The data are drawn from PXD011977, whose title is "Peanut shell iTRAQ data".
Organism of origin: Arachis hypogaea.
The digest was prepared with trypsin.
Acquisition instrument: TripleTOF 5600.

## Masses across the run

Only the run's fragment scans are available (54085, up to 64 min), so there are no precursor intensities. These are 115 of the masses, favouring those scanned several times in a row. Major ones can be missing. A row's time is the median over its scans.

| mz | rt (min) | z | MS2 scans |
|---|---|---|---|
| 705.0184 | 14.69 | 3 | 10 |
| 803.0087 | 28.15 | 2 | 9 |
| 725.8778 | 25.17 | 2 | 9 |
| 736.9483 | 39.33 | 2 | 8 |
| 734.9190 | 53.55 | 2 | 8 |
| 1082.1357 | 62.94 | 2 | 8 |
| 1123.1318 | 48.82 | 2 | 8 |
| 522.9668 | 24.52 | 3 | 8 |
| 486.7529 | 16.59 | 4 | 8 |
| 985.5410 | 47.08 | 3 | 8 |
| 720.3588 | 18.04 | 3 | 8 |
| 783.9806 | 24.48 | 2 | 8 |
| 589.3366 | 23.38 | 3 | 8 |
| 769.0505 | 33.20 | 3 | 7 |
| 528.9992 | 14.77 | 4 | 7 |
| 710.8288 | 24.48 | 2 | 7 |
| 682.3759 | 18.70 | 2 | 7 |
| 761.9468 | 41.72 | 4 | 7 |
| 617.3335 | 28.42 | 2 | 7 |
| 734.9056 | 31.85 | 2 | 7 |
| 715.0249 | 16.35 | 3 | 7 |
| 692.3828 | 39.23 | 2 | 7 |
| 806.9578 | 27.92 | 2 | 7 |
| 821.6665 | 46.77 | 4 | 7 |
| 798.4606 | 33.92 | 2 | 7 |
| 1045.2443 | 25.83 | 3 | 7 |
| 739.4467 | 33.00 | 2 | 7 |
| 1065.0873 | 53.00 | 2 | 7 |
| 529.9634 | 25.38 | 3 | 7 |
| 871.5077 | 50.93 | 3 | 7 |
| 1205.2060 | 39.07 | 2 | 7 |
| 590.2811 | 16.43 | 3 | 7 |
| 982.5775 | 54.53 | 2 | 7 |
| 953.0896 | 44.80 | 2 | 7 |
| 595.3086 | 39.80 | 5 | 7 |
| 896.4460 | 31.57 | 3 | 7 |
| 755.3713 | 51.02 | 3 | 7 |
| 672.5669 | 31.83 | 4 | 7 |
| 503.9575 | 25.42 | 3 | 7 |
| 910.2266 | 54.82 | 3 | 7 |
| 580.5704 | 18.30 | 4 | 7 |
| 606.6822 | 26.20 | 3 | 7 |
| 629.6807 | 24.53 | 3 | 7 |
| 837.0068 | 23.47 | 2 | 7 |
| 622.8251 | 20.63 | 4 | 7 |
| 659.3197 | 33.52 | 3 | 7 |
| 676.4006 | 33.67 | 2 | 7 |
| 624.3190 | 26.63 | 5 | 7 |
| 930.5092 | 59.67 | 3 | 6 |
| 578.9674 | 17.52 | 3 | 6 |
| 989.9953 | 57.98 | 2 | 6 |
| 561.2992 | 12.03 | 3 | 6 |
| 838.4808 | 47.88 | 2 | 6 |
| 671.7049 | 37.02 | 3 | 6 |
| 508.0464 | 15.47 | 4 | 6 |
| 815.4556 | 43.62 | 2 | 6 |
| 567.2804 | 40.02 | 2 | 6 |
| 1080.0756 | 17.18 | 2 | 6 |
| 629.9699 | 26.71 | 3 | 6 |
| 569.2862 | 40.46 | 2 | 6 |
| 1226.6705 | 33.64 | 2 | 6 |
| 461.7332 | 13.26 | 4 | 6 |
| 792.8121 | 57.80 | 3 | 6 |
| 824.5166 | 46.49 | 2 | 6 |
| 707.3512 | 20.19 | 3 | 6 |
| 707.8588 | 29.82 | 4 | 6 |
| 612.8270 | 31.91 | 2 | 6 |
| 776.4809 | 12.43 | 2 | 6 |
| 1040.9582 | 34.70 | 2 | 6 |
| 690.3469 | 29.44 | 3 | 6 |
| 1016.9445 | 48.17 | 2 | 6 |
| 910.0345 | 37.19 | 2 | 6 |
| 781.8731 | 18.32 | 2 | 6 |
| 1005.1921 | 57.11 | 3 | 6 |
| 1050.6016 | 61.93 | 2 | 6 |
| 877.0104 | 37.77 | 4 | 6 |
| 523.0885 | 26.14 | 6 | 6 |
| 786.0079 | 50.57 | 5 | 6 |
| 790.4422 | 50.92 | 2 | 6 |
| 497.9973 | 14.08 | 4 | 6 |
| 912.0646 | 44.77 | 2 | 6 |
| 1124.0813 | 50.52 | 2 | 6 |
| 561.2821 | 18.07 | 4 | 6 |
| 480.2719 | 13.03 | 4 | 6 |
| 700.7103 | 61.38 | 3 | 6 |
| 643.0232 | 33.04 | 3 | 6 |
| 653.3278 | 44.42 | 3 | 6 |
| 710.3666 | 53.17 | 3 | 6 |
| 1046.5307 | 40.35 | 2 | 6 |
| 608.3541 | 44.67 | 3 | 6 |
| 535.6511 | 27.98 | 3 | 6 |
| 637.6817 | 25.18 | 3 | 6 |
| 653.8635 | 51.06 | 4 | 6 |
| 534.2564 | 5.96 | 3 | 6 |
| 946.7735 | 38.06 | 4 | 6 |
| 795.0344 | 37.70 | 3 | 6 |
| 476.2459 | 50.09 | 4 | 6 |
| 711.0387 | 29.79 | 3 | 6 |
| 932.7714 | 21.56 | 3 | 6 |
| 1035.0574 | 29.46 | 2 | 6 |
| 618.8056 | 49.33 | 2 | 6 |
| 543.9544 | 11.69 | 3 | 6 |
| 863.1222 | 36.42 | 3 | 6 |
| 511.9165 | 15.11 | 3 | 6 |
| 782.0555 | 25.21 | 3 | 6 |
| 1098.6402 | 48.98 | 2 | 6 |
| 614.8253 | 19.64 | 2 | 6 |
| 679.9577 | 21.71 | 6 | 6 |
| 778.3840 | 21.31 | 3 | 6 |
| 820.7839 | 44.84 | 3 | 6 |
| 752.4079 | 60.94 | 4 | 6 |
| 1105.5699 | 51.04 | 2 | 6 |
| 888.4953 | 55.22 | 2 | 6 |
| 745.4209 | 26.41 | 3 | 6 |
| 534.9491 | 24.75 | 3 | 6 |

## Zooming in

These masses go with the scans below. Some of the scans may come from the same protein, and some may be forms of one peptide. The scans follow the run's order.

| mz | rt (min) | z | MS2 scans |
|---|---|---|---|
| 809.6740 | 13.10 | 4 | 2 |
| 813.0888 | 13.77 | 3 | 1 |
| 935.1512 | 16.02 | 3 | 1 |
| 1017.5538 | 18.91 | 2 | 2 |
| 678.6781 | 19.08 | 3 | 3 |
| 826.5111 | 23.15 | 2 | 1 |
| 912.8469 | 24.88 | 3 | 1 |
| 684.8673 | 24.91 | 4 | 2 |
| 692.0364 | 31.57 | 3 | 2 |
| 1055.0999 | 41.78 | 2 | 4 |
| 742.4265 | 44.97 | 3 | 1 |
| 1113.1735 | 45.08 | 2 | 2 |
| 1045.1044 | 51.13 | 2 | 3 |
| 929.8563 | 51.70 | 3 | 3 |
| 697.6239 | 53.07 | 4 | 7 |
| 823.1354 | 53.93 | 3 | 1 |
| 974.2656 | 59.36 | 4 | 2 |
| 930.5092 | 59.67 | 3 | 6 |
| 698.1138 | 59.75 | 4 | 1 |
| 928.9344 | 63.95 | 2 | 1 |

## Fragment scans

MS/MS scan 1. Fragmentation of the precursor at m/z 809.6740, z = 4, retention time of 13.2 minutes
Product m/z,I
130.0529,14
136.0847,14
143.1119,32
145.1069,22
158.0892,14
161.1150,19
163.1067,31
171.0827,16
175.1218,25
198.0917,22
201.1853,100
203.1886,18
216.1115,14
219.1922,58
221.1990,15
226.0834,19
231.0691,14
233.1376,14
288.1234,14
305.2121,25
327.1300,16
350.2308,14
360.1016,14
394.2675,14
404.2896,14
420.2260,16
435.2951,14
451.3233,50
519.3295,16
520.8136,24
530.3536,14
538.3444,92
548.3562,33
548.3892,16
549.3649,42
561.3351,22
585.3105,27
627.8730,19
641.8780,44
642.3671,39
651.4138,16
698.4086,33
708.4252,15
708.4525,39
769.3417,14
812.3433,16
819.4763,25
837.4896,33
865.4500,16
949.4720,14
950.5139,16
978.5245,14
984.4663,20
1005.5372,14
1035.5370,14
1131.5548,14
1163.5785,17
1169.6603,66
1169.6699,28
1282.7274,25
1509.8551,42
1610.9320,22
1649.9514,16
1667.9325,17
Best match: (itraq8)-K(itraq8)SSEEIINTGNDASENTEGLSK(itraq8) [0.99]
Source protein: Glucosidase 2 subunit beta (Ahy_A04g020317, A0A445DHF7)
Annotated peaks: y2 = 538.3444 | b5 = 1169.6603 | y1 = 451.3233 | b6++ = 641.8780 | b8 = 1509.8551 | y4 = 708.4525 | y5 = 837.4896 | b7++ = 698.4086 | whole tag = 305.2121 | y5-H2O = 819.4763 | b6 = 1282.7274 | b4++ = 520.8136 | b9 = 1610.9320 | b10 = 1667.9325 | b10-H2O = 1649.9514 | y7-NH3 = 1035.5370

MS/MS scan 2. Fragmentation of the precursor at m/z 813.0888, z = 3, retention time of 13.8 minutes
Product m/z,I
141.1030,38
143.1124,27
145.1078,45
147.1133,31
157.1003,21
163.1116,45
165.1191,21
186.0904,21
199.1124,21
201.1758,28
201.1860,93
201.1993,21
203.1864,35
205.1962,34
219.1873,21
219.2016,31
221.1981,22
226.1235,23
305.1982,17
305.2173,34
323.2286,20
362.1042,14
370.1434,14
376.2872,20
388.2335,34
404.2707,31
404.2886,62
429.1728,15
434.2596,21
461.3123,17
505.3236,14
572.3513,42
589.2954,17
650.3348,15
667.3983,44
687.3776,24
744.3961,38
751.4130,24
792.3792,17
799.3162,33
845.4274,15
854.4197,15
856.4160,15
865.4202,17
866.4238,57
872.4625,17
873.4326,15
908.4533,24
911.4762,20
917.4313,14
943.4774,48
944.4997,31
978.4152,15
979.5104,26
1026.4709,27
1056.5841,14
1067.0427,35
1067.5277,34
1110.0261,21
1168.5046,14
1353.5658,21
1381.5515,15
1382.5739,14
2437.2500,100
Best match: (itraq8)-VTMDDIK(itraq8)DEDK(itraq8)ES [0.99]
Source protein: 50S ribosomal protein (Ahy_A09g041542, A0A445BD27)
Annotated peaks: b1 = 404.2886 | b5 = 866.4238 | y3 = 667.3983 | y6 = 1026.4709 | b6 = 979.5104 | a1 = 376.2872 | y5 = 911.4762 | b2 = 505.3236

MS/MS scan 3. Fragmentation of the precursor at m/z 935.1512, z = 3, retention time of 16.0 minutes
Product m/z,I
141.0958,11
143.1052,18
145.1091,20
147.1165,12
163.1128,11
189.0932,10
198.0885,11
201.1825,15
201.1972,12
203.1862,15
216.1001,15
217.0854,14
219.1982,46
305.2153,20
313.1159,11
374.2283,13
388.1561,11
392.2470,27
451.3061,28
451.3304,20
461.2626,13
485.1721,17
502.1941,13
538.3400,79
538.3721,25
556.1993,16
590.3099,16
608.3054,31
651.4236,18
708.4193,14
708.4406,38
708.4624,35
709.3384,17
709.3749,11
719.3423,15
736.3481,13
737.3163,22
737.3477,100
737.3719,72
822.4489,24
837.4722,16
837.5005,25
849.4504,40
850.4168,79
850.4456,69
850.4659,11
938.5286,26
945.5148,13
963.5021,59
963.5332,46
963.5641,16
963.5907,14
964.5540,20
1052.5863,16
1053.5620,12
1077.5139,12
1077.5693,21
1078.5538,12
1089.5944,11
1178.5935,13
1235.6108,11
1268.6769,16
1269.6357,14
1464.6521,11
Compared with scan 1, this peptide measures about 432.24 Da lighter. The peaks in common include scan 1's y2, y4 and y5.
Best match: (itraq8)-SSEEIINTGNDASENTEGLSK(itraq8) [0.99]
Source protein: Glucosidase 2 subunit beta (Ahy_A04g020317, A0A445DHF7)
Annotated peaks: y2 = 538.3400 | b4 = 737.3719 | b5 = 850.4456 | b6 = 963.5332 | y4 = 708.4624 | b1 = 392.2470 | y6 = 938.5286 | y5 = 837.5005 | a5 = 822.4489 | b7 = 1077.5693 | whole tag = 305.2153 | y3 = 651.4236 | y7 = 1052.5863 | y9 = 1268.6769 | b3-H2O = 590.3099 | b4-H2O = 719.3423 | b2-H2O = 461.2626 | b6-H2O = 945.5148

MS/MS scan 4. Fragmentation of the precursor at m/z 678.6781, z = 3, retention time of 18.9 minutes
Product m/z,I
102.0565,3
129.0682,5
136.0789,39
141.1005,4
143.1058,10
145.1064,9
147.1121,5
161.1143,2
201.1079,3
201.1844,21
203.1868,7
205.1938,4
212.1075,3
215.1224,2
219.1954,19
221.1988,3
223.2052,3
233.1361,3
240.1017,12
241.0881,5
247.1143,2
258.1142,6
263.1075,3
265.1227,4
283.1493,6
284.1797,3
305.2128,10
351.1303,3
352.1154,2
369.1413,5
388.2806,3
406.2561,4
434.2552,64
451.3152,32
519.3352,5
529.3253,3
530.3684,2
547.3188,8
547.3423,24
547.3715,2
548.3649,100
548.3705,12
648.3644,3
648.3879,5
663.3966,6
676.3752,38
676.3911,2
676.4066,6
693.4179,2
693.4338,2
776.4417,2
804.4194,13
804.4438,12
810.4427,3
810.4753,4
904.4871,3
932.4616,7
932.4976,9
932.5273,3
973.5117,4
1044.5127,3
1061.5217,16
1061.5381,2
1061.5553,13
Best match: (itraq8)-ELEQQEYFDPK(itraq8) [0.99]
Source protein: STI1 domain-containing protein (Ahy_B01g053858, A0A445ASP6)
Annotated peaks: b1 = 434.2552 | b3 = 676.3752 | y1 = 451.3152 | b2 = 547.3423 | b4 = 804.4438 | y2 = 548.3705 | whole tag = 305.2128 | b5 = 932.4976 | y3 = 663.3966 | a3 = 648.3879 | a2 = 519.3352 | y5 = 973.5117 | y4 = 810.4753 | a1 = 406.2561 | b6-NH3 = 1044.5127 | b2-H2O = 529.3253 | b6 = 1061.5381 | a4 = 776.4417

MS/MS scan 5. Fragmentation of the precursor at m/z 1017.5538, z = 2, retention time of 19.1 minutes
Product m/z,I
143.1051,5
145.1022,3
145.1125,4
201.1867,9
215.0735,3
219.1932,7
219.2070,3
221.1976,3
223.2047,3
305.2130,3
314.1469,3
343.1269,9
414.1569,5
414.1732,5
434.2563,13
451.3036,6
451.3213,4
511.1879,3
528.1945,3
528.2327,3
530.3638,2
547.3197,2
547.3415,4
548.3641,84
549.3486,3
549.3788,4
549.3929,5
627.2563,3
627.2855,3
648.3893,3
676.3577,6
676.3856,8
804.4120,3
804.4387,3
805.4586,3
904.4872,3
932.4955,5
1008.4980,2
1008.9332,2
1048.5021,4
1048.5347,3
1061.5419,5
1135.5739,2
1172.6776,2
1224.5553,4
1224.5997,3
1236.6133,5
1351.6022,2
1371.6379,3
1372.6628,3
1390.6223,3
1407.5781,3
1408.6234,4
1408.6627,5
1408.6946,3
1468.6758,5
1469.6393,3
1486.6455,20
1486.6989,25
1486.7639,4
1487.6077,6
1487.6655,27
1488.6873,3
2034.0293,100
Same neutral mass as scan 4, in a different charge state and at about the same time. Shared peaks include scan 4's b1, b2, b3, b4, b5, b6, y1 and y2.
Best match: (itraq8)-ELEQQEYFDPK(itraq8) [0.99]
Source protein: STI1 domain-containing protein (Ahy_B01g053858, A0A445ASP6)
Annotated peaks: y2 = 548.3641 | b9 = 1486.6989 | b1 = 434.2563 | b3 = 676.3856 | b9-H2O = 1468.6758 | b6 = 1061.5419 | b5 = 932.4955 | b2 = 547.3415 | y1 = 451.3213 | b4 = 804.4387 | whole tag = 305.2130 | b7 = 1224.5997 | a3 = 648.3893 | y2-H2O = 530.3638

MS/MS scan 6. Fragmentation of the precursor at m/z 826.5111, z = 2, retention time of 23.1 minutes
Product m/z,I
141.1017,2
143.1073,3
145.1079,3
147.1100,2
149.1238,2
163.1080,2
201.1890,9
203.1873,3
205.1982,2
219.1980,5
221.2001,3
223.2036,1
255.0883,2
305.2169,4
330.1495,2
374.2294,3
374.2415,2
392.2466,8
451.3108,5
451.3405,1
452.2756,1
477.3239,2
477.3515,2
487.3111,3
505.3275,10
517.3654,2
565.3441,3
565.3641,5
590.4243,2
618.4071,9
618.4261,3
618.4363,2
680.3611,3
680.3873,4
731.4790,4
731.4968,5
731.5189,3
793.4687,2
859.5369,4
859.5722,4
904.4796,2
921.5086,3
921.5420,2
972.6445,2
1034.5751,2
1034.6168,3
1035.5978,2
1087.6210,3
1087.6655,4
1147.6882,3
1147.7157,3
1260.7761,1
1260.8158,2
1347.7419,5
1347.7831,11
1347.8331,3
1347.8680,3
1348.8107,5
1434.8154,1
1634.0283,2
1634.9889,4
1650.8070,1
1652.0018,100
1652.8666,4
Best match: (itraq8)-SIILQIDNK(itraq8) [0.99]
Source protein: dynamin GTPase (Ahy_B01g056286, A0A445AYL0)
Annotated peaks: b2 = 505.3275 | b3 = 618.4071 | b1 = 392.2466 | b4 = 731.4968 | y1 = 451.3108 | y2 = 565.3641 | b7 = 1087.6655 | b5 = 859.5722 | y3 = 680.3873 | b2-H2O = 487.3111 | y7 = 1147.6882 | y6 = 1034.6168 | y7-H2O++ = 565.3441 | b6 = 972.6445 | y4 = 793.4687 | y5 = 921.5420 | a3 = 590.4243 | y8 = 1260.7761

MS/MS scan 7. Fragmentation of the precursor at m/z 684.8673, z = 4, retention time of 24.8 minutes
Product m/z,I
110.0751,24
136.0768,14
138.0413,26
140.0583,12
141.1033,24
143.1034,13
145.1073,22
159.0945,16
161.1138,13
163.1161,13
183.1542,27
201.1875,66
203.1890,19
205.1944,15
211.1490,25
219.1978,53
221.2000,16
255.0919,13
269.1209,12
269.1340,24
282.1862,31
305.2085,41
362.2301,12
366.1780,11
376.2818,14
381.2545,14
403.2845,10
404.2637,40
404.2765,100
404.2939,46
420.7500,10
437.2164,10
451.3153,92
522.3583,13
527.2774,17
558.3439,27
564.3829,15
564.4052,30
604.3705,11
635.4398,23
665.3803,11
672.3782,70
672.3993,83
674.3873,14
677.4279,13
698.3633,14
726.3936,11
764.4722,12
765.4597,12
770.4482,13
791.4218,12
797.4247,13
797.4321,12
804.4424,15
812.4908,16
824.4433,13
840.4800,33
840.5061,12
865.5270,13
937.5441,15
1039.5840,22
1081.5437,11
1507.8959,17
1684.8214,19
Best match: (itraq8)-VPGNPAPIAVGSTTMSSTEALK(itraq8) [0.90]
Source protein: SUI1 domain-containing protein (Ahy_A08g040719, A0A445C052)
Annotated peaks: b1 = 404.2765 | y1 = 451.3153 | b4 = 672.3993 | whole tag = 305.2085 | b6 = 840.4800 | y2 = 564.4052 | y3 = 635.4398 | y7 = 1039.5840 | a6 = 812.4908 | b7 = 937.5441 | a1 = 376.2818 | y5 = 865.5270 | PGN internal = 269.1209 | y4 = 764.4722 | PGNP internal = 366.1780

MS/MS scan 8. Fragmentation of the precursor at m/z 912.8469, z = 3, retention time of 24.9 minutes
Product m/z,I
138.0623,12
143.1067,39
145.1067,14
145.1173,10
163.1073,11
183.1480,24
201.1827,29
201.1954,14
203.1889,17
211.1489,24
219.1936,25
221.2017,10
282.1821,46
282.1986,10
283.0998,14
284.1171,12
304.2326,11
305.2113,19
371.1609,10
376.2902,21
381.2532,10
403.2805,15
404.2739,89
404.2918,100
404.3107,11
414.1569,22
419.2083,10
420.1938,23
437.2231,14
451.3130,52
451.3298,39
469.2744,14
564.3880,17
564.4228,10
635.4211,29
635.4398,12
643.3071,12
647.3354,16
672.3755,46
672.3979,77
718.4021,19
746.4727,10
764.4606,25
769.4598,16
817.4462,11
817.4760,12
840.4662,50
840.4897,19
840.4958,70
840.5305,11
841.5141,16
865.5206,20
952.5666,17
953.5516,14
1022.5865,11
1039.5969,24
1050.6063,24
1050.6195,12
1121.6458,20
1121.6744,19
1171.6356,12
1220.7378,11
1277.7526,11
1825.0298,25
The same neutral mass as scan 7, in a different charge state and at about the same time. Shared peaks include that scan's b1, b4, b6, y1, y3, y5 and y7.
Best match: (itraq8)-VPGNPAPIAVGSTTMSSTEALK(itraq8) [0.99]
Source protein: SUI1 domain-containing protein (Ahy_A08g040719, A0A445C052)
Annotated peaks: b1 = 404.2739 | b4 = 672.3979 | y1 = 451.3130 | API internal = 282.1821 | y7 = 1039.5969 | a1 = 376.2902 | y5 = 865.5206 | whole tag = 305.2113 | b6 = 840.4897 | b9 = 1121.6744 | y6 = 952.5666 | b5 = 769.4598 | y3 = 635.4398 | b8 = 1050.6195 | b11 = 1277.7526 | b10 = 1220.7378 | y7-NH3 = 1022.5865 | y4-H2O = 746.4727 | PIAV internal = 381.2532

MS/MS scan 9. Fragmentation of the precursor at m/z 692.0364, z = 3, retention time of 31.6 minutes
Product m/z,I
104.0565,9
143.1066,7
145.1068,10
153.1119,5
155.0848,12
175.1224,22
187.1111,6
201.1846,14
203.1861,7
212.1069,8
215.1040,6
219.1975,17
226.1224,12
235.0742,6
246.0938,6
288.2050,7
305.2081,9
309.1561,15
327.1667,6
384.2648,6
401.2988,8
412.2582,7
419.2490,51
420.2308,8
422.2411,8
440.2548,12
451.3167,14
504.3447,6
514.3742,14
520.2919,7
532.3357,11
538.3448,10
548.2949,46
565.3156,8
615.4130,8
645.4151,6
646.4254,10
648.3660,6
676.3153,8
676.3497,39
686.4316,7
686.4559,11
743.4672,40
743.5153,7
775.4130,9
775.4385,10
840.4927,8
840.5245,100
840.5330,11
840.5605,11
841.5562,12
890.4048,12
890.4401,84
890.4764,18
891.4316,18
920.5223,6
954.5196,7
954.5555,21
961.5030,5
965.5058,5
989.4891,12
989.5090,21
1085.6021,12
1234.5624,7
Best match: (itraq8)-NEQVDVMNPGATLILR [0.99]
Source protein: Single-stranded DNA binding protein Ssb-like OB fold domain-containing protein (Ahy_A03g015201, A0A445DZZ3)
Annotated peaks: b5 = 890.4401 | b1 = 419.2490 | b2 = 548.2949 | y7 = 743.4672 | b3 = 676.3497 | y1 = 175.1224 | b6 = 989.5090 | y9 = 954.5555 | y4 = 514.3742 | y10 = 1085.6021 | y6 = 686.4559 | y8 = 840.5330 | whole tag = 305.2081 | b4 = 775.4130 | y5 = 615.4130 | y8-NH3++ = 412.2582 | a2 = 520.2919 | y2 = 288.2050 | a3 = 648.3660 | y3-NH3 = 384.2648

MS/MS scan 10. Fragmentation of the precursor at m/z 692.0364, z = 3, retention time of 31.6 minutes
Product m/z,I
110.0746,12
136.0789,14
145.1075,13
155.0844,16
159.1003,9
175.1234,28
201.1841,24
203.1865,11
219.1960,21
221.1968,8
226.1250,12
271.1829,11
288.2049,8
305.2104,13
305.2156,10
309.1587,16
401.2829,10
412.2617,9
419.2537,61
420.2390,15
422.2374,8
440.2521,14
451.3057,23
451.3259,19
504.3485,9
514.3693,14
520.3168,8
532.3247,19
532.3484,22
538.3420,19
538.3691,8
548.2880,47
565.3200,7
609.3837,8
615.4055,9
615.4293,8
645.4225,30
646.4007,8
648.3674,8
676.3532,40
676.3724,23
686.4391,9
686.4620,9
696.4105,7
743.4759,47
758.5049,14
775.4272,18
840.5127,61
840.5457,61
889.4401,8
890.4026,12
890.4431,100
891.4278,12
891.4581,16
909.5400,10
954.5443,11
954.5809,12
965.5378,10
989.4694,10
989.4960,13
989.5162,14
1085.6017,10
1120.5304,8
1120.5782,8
Same precursor as scan 9 and at about the same time. Recurring here: that scan's b5, b6, y2, y4, y6, y7, y8 and y10.
Best match: (itraq8)-NEQVDVMNPGATLILR [0.99]
Source protein: Single-stranded DNA binding protein Ssb-like OB fold domain-containing protein (Ahy_A03g015201, A0A445DZZ3)
Annotated peaks: b5 = 890.4431 | y8 = 840.5457 | b1 = 419.2537 | b2 = 548.2880 | y7 = 743.4759 | b3 = 676.3532 | b4 = 775.4272 | y4 = 514.3693 | PGATL internal = 440.2521 | b6 = 989.5162 | whole tag = 305.2104 | y9 = 954.5809 | y3 = 401.2829 | y10 = 1085.6017 | y6 = 686.4620 | y8-NH3++ = 412.2617 | y5 = 615.4293 | y2 = 288.2049 | a3 = 648.3674 | b7 = 1120.5782

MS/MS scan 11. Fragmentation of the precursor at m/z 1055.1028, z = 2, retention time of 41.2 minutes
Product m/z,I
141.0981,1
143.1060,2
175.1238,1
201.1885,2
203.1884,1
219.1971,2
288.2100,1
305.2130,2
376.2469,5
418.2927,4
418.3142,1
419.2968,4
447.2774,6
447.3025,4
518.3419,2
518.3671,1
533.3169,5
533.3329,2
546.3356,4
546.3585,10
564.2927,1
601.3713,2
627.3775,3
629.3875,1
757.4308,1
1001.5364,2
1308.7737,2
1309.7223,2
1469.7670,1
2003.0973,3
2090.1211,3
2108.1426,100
Best match: (itraq8)-SGDLYIADAYLGLK(itraq8) picked at isotope +2 [0.40]; else (itraq8)-LDYHVISAYILPMIR picked at isotope +1 [0.20]
Different peptides fit this precursor.
Source protein: Strictosidine synthase conserved region domain-containing protein (Ahy_B06g080343, A0A444YHW0), if the peptide is right
Annotated peaks, taking the likeliest candidate: y7-H2O++ = 533.3169 | whole tag = 305.2130 | b3 = 564.2927

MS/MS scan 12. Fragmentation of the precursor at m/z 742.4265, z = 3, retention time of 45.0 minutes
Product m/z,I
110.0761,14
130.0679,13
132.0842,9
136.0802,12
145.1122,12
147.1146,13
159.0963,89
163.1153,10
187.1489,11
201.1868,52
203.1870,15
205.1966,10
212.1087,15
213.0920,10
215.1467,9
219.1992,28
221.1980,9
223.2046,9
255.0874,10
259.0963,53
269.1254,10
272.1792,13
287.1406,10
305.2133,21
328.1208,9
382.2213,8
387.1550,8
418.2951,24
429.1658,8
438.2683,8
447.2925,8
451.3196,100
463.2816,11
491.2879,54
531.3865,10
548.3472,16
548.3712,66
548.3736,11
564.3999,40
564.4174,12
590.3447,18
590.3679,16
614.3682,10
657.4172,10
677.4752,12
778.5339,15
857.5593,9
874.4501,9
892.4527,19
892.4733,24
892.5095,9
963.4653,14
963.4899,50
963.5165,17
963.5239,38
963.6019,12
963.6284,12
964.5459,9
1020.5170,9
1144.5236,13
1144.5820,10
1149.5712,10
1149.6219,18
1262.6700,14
Best match: (itraq8)-WVTSNAWIGQTLLK(itraq8) [0.99]
Source protein: Strictosidine synthase conserved region domain-containing protein (Ahy_B06g080343, A0A444YHW0)
Annotated peaks: y1 = 451.3196 | b1 = 491.2879 | y2 = 564.3999 | b5 = 892.4733 | whole tag = 305.2133 | b7 = 1149.6219 | b6 = 963.5165 | b2 = 590.3679 | y4 = 778.5339 | b8 = 1262.6700 | y3 = 677.4752 | y6 = 963.6019

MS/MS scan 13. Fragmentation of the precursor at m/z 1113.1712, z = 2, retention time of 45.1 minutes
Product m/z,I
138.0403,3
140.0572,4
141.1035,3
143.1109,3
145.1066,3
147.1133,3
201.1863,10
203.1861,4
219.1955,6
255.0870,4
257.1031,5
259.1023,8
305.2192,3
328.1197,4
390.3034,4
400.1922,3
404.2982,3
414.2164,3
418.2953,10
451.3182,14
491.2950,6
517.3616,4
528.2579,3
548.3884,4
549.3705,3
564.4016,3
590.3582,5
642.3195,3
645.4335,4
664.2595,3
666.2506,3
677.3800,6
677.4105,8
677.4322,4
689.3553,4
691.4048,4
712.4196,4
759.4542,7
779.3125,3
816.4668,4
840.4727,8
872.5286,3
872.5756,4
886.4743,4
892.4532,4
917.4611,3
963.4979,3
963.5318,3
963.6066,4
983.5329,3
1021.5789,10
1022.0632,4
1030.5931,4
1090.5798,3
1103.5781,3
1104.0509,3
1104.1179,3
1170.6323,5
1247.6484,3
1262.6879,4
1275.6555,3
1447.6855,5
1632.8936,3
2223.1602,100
Same neutral mass as scan 12, at another charge and at about the same time. The peaks in common include scan 12's b1, b2, b6, b8, y1, y2 and y6.
Best match: (itraq8)-WVTSNAWIGQTLLK(itraq8) [0.90]
Source protein: Strictosidine synthase conserved region domain-containing protein (Ahy_B06g080343, A0A444YHW0)
Annotated peaks: y1 = 451.3182 | b1 = 491.2950 | b2 = 590.3582 | b8 = 1262.6879 | y6 = 963.6066 | b3 = 691.4048 | y2 = 564.4016 | b6 = 963.5318

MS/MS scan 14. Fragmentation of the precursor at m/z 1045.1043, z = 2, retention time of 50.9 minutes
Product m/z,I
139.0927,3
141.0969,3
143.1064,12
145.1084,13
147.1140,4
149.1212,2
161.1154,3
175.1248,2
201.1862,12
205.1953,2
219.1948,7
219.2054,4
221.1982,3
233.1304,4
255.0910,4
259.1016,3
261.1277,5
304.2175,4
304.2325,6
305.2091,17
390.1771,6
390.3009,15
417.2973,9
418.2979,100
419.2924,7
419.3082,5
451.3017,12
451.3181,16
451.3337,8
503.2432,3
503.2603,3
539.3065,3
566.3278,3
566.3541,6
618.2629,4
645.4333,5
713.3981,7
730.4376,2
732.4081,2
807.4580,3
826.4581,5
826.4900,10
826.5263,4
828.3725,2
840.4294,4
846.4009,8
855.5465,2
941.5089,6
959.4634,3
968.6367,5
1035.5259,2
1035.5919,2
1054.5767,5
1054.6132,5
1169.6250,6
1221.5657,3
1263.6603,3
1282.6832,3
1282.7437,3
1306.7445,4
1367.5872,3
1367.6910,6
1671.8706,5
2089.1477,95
Best match: (itraq8)-IPYEIDIDLFDK(itraq8) [0.99]
Source protein: Co-chaperone protein p23 (Ahy_B09g099264, A0A444XTA9)
Annotated peaks: b1 = 418.2979 | y1 = 451.3181 | a1 = 390.3009 | y4 = 826.4900 | y5 = 941.5089 | y7 = 1169.6250 | y2 = 566.3541 | y11 = 1671.8706 | y6 = 1054.6132 | b4 = 807.4580 | b8 = 1263.6603 | y8 = 1282.7437

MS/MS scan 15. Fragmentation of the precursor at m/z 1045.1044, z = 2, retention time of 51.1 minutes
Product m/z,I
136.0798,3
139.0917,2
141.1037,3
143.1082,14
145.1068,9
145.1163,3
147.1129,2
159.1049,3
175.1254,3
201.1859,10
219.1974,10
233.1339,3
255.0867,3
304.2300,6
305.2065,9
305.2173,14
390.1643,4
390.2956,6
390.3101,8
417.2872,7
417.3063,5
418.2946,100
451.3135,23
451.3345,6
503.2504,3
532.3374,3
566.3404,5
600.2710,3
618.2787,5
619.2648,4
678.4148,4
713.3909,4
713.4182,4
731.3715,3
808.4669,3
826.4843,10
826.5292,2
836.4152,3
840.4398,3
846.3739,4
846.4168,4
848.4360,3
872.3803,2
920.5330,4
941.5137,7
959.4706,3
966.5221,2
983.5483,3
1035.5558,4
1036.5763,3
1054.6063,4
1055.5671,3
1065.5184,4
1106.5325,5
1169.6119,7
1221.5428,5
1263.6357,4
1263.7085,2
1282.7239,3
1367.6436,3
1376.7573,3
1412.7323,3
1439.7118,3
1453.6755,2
Same precursor as scan 14 and at about the same time. Recurring here: that scan's b1, y1, y2, y4, y5, y6, y7 and y8.
Best match: (itraq8)-IPYEIDIDLFDK(itraq8) [0.99]
Source protein: Co-chaperone protein p23 (Ahy_B09g099264, A0A444XTA9)
Annotated peaks: b1 = 418.2946 | y1 = 451.3135 | y4 = 826.4843 | y7 = 1169.6119 | y5 = 941.5137 | a1 = 390.2956 | y2 = 566.3404 | b3 = 678.4148 | b6 = 1035.5558 | y3 = 713.4182 | y6 = 1054.6063 | PYE internal = 390.1643 | b5 = 920.5330 | PYEI internal = 503.2504 | b9 = 1376.7573 | prec-NH3++ = 1036.5763 | y8 = 1282.7239 | y4-H2O = 808.4669

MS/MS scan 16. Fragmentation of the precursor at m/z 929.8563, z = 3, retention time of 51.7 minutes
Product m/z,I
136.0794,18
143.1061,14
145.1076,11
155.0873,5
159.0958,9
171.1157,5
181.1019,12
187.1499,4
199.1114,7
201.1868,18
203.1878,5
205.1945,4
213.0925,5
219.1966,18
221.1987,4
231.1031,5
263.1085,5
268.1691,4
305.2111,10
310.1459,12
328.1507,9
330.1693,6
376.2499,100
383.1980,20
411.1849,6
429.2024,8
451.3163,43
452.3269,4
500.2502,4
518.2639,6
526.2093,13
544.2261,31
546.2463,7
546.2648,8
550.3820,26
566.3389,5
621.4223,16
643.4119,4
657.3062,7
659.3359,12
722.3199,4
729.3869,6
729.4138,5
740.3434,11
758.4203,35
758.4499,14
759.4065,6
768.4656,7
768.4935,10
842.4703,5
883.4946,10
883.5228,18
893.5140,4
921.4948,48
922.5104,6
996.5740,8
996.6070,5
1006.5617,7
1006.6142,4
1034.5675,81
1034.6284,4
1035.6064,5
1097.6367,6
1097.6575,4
Best match: (itraq8)-APGLDYIPTETDLTIDFAVK(itraq8) [0.99]
Source protein: Uncharacterized protein (Ahy_A05g023646, A0A445D4P4)
Annotated peaks: b1 = 376.2499 | b7 = 1034.5675 | b6 = 921.4948 | y1 = 451.3163 | b5 = 758.4203 | PTETD internal = 544.2261 | y2 = 550.3820 | y5 = 883.5228 | y3 = 621.4223 | PGLDYI internal = 659.3359 | y4 = 768.4935 | whole tag = 305.2111 | PTE internal = 328.1507 | PTETDL internal = 657.3062 | y15-H2O++ = 1006.5617 | y6 = 996.6070 | y7 = 1097.6575 | b4 = 643.4119

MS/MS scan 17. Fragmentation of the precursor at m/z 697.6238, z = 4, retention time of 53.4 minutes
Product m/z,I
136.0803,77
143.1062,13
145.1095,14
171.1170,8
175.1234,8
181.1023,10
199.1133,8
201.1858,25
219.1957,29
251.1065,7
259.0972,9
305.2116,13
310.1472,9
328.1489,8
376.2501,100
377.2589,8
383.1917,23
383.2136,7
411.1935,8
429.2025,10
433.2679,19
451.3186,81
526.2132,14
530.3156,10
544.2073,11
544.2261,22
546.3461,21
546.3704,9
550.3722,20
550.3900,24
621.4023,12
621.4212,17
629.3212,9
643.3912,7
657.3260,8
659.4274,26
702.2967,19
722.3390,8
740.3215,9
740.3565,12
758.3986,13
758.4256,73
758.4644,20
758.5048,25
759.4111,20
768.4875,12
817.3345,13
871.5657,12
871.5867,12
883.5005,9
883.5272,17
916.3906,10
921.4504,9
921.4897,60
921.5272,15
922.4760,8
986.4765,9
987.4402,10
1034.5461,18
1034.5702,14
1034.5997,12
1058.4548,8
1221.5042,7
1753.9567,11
The same neutral mass as scan 16, at another charge, but 2 min later. Shared peaks include scan 16's b5, b6, b7, y1, y2, y3, y4 and y5.
Best match: (itraq8)-APGLDYIPTETDLTIDFAVK(itraq8) [0.99]
Source protein: Uncharacterized protein (Ahy_A05g023646, A0A445D4P4)
Annotated peaks: b1 = 376.2501 | y1 = 451.3186 | b5 = 758.4256 | b6 = 921.4897 | y2 = 550.3900 | PGLD internal = 383.1917 | PTETD internal = 544.2261 | y3 = 621.4212 | y5 = 883.5272 | b7 = 1034.5702 | whole tag = 305.2116 | y4 = 768.4875 | y13 = 1753.9567 | b3 = 530.3156 | PTE internal = 328.1489

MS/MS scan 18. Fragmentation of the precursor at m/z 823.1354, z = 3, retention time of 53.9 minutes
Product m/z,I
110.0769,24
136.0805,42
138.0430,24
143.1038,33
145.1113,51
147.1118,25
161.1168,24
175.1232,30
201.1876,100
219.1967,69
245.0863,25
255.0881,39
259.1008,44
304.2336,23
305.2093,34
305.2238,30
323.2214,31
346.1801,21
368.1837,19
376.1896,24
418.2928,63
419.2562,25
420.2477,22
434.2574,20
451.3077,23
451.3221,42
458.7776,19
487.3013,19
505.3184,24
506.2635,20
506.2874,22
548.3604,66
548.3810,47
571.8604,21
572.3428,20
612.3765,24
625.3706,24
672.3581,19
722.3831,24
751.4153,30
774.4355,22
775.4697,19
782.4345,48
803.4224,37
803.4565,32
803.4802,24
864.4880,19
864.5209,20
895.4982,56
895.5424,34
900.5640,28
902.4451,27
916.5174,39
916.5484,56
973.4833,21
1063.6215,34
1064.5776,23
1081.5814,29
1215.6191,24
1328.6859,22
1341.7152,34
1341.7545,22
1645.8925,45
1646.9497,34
Best match: (itraq8)-NSPSIIFIDELDSIAPK(itraq8) [0.90]
Source protein: Cell division cycle protein 48 (Ahy_A03g013945, A0A445DWR8)
Annotated peaks: b6 = 916.5484 | y2 = 548.3810 | y1 = 451.3221 | y12-H2O = 1646.9497 | b7 = 1063.6215 | b5 = 803.4565 | b1 = 419.2562 | b2 = 506.2874 | a5 = 775.4697 | b4-H2O = 672.3581 | y6-H2O++ = 458.7776

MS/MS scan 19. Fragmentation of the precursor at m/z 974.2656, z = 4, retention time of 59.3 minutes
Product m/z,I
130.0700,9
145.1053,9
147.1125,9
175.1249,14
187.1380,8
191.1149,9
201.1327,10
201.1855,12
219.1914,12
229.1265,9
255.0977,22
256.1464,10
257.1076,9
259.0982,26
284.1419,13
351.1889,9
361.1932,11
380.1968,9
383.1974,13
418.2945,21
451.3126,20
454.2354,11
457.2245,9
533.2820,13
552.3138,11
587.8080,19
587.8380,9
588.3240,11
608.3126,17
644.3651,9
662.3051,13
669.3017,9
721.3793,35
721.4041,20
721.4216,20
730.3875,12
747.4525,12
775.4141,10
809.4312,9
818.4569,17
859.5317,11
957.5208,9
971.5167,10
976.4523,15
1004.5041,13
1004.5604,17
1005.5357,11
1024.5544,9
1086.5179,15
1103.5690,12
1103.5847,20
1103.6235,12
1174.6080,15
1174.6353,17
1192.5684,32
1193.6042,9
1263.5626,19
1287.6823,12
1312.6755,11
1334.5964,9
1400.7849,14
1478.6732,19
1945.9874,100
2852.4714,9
Best match: (itraq8)-TSDIPWVALIGQSVSIASAQSGSAASENSLETAWR [0.90]
Source protein: dynamin GTPase (Ahy_B01g056286, A0A445AYL0)
Annotated peaks: y10 = 1192.5684 | b4 = 721.4041 | b7 = 1103.5847 | y14 = 1478.6732 | b5 = 818.4569 | b3 = 608.3126 | b8 = 1174.6353 | b10 = 1400.7849 | y4 = 533.2820 | y2 = 361.1932 | y6 = 775.4141

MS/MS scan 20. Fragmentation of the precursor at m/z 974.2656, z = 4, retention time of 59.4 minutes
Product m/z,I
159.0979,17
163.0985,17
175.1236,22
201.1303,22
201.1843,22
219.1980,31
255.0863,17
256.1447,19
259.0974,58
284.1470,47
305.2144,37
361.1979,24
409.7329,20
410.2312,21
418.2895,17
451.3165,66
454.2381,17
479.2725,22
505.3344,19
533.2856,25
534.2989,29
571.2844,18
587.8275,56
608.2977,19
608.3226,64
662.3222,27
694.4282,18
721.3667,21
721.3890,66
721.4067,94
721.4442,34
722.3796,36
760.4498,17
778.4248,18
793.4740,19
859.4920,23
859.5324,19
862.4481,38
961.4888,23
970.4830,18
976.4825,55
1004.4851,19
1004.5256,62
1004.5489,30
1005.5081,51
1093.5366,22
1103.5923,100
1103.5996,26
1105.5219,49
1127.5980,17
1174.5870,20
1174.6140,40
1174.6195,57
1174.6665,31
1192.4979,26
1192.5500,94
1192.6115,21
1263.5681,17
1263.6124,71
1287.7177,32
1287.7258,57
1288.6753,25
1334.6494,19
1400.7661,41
The same precursor as scan 19 and at about the same time. Recurring here: that scan's b3, b4, b7, b8, y2, y4 and y10.
Best match: (itraq8)-TSDIPWVALIGQSVSIASAQSGSAASENSLETAWR [0.90]
Source protein: dynamin GTPase (Ahy_B01g056286, A0A445AYL0)
Annotated peaks: b4 = 721.4067 | y10 = 1192.5500 | y11 = 1263.6124 | b3 = 608.3226 | b6 = 1004.5256 | b9 = 1287.7258 | b8 = 1174.6195 | y8 = 976.4825 | y9 = 1105.5219 | y7 = 862.4481 | whole tag = 305.2144 | y5 = 662.3222 | b7 = 1103.5996 | y4 = 533.2856 | y2 = 361.1979 | y12 = 1334.6494

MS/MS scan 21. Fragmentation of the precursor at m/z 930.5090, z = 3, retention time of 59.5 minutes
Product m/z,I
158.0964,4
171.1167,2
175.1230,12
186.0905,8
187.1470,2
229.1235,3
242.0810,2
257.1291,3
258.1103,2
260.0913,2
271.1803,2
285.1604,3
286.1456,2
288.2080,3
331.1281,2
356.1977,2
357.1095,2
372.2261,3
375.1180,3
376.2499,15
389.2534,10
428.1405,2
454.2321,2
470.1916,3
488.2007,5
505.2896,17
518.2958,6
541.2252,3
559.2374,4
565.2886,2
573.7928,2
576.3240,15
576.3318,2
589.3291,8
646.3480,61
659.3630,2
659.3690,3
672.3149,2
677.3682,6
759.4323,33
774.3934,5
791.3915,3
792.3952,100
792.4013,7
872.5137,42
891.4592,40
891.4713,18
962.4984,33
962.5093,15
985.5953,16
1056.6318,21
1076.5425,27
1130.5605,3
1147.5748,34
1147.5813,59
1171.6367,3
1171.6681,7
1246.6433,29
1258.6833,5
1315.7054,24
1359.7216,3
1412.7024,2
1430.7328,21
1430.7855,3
Best match: (itraq8)-AEATDVANAVLDGSDAILLGAETLR [0.99]
Source protein: Pyruvate kinase (Ahy_A02g005572, A0A445E7K7)
Annotated peaks: y6 = 646.3480 | b9 = 1147.5813 | y8 = 872.5137 | y7 = 759.4323 | b10 = 1246.6433 | b8 = 1076.5425 | y13 = 1315.7054 | y10 = 1056.6318 | y14 = 1430.7328 | b6 = 891.4713 | b2 = 505.2896 | y9 = 985.5953 | b1 = 376.2499 | b7 = 962.5093 | y3 = 389.2534 | y5 = 589.3291 | b5 = 792.4013 | y11 = 1171.6681 | b4 = 677.3682 | y4 = 518.2958 | b5-H2O = 774.3934 | y12 = 1258.6833 | b4-H2O = 659.3690 | b11 = 1359.7216 | y2 = 288.2080 | b9-NH3 = 1130.5605 | y3-NH3 = 372.2261 | y2-NH3 = 271.1803 | b3 = 576.3318 | y14-H2O = 1412.7024

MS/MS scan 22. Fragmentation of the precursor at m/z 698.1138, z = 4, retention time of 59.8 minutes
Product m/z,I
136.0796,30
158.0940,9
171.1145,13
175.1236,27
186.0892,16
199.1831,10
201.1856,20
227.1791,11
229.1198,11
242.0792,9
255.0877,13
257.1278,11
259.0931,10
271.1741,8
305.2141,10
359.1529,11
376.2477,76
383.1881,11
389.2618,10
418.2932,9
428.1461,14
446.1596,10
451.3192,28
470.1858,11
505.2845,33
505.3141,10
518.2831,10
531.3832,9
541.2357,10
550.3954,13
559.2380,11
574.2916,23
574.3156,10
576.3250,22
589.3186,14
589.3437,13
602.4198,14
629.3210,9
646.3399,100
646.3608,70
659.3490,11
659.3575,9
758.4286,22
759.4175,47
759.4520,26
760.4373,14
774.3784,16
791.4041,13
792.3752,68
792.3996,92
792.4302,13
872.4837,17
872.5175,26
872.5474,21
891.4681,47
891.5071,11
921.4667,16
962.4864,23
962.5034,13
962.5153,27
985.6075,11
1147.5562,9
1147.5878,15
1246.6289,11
Same neutral mass as scan 21, at another charge and at about the same time. Recurring here: scan 21's b5, b6, b7, b9, y4, y6, y8 and y9.
Best match: (itraq8)-AEATDVANAVLDGSDAILLGAETLR [0.90]
Source protein: Pyruvate kinase (Ahy_A02g005572, A0A445E7K7)
Annotated peaks: b5 = 792.3996 | b1 = 376.2477 | y6 = 646.3608 | b6 = 891.4681 | b2 = 505.2845 | b7 = 962.5153 | y8 = 872.5175 | b3 = 576.3250 | b5-H2O = 774.3784 | b9 = 1147.5878 | GAET internal = 359.1529 | y9 = 985.6075 | y4 = 518.2831 | y1-NH3 = 158.0940 | b4-H2O = 659.3575 | y6-NH3 = 629.3210 | y2-NH3 = 271.1741

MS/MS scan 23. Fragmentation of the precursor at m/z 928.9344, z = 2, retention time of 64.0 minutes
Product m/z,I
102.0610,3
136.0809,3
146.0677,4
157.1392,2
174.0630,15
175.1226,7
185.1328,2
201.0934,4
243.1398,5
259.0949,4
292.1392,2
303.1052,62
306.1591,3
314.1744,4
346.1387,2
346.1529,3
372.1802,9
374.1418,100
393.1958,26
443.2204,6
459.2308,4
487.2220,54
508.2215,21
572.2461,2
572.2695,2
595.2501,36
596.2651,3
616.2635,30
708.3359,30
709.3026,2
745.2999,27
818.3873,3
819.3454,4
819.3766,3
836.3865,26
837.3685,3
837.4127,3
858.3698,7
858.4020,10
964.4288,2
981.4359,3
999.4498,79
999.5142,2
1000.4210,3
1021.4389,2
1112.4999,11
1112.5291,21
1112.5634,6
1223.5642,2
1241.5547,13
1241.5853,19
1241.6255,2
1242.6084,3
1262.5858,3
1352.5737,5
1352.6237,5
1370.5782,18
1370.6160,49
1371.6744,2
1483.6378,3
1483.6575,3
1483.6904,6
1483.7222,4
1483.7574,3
Best match: (ac)-MEAIEELYQLSDSMR [0.99]
Source protein: dynamin GTPase (Ahy_B01g056286, A0A445AYL0)
Annotated peaks: b3 = 374.1418 | y8 = 999.4498 | b2 = 303.1052 | b4 = 487.2220 | y11 = 1370.6160 | y5 = 595.2501 | b5 = 616.2635 | y6 = 708.3359 | b6 = 745.2999 | y7 = 836.3865 | y3 = 393.1958 | y9 = 1112.5291 | y4 = 508.2215 | y10 = 1241.5853 | b7 = 858.4020 | y11-H2O = 1352.6237 | y12 = 1483.7222 | y8-H2O = 981.4359 | y2 = 306.1591 | y7-H2O = 818.3873 | b10 = 1262.5858 | y7-NH3 = 819.3766 | y10-H2O = 1223.5642 | a3 = 346.1387 | b8 = 1021.4389

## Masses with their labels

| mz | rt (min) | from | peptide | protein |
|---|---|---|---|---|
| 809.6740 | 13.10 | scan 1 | (itraq8)-K(itraq8)SSEEIINTGNDASENTEGLSK(itraq8) | Glucosidase 2 subunit beta (A0A445DHF7) |
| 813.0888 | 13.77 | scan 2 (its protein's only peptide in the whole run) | (itraq8)-VTMDDIK(itraq8)DEDK(itraq8)ES | 50S ribosomal protein (A0A445BD27) (rests on one peptide) |
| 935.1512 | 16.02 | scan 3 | (itraq8)-SSEEIINTGNDASENTEGLSK(itraq8) | Glucosidase 2 subunit beta (A0A445DHF7) |
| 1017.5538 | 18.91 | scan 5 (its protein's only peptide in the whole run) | (itraq8)-ELEQQEYFDPK(itraq8) | STI1 domain-containing protein (A0A445ASP6) (rests on one peptide) |
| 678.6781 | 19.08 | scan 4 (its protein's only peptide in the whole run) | (itraq8)-ELEQQEYFDPK(itraq8) | STI1 domain-containing protein (A0A445ASP6) (rests on one peptide) |
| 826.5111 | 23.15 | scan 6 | (itraq8)-SIILQIDNK(itraq8) | dynamin GTPase (A0A445AYL0) |
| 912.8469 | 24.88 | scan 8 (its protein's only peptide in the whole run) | (itraq8)-VPGNPAPIAVGSTTMSSTEALK(itraq8) | SUI1 domain-containing protein (A0A445C052) (rests on one peptide) |
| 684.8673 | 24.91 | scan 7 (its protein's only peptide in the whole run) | (itraq8)-VPGNPAPIAVGSTTMSSTEALK(itraq8) | SUI1 domain-containing protein (A0A445C052) (rests on one peptide) |
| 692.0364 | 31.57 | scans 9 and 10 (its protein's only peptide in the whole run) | (itraq8)-NEQVDVMNPGATLILR | Single-stranded DNA binding protein Ssb-like OB fold domain-containing protein (A0A445DZZ3) (rests on one peptide) |
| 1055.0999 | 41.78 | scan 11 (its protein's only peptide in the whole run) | (itraq8)-SGDLYIADAYLGLK(itraq8) picked at isotope +2 (only a guess) | Strictosidine synthase conserved region domain-containing protein (A0A444YHW0), if the peptide is right (rests on one peptide) |
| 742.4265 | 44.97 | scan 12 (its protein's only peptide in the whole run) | (itraq8)-WVTSNAWIGQTLLK(itraq8) | Strictosidine synthase conserved region domain-containing protein (A0A444YHW0) (rests on one peptide) |
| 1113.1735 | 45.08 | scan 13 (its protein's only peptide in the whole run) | (itraq8)-WVTSNAWIGQTLLK(itraq8) | Strictosidine synthase conserved region domain-containing protein (A0A444YHW0) (rests on one peptide) |
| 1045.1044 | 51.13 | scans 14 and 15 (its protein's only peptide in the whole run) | (itraq8)-IPYEIDIDLFDK(itraq8) | Co-chaperone protein p23 (A0A444XTA9) (rests on one peptide) |
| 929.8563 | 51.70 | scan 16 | (itraq8)-APGLDYIPTETDLTIDFAVK(itraq8) | Uncharacterized protein (A0A445D4P4) |
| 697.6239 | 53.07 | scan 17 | (itraq8)-APGLDYIPTETDLTIDFAVK(itraq8) | Uncharacterized protein (A0A445D4P4) |
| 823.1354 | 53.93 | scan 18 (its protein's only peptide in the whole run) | (itraq8)-NSPSIIFIDELDSIAPK(itraq8) | Cell division cycle protein 48 (A0A445DWR8) (rests on one peptide) |
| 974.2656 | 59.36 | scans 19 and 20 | (itraq8)-TSDIPWVALIGQSVSIASAQSGSAASENSLETAWR | dynamin GTPase (A0A445AYL0) |
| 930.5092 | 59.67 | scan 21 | (itraq8)-AEATDVANAVLDGSDAILLGAETLR | Pyruvate kinase (A0A445E7K7) |
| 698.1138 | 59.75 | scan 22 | (itraq8)-AEATDVANAVLDGSDAILLGAETLR | Pyruvate kinase (A0A445E7K7) |
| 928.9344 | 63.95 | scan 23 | (ac)-MEAIEELYQLSDSMR | dynamin GTPase (A0A445AYL0) |

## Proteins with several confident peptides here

- Scans 1 and 3: 2 peptides of Glucosidase 2 subunit beta (Ahy_A04g020317, A0A445DHF7). These scans cover residues 307-328 of its 620 residues.
- Scans 6, 19, 20 and 23: 3 peptides of dynamin GTPase (Ahy_B01g056286, A0A445AYL0). These scans cover residues 1-15, 90-98 and 231-265 of its 914 residues.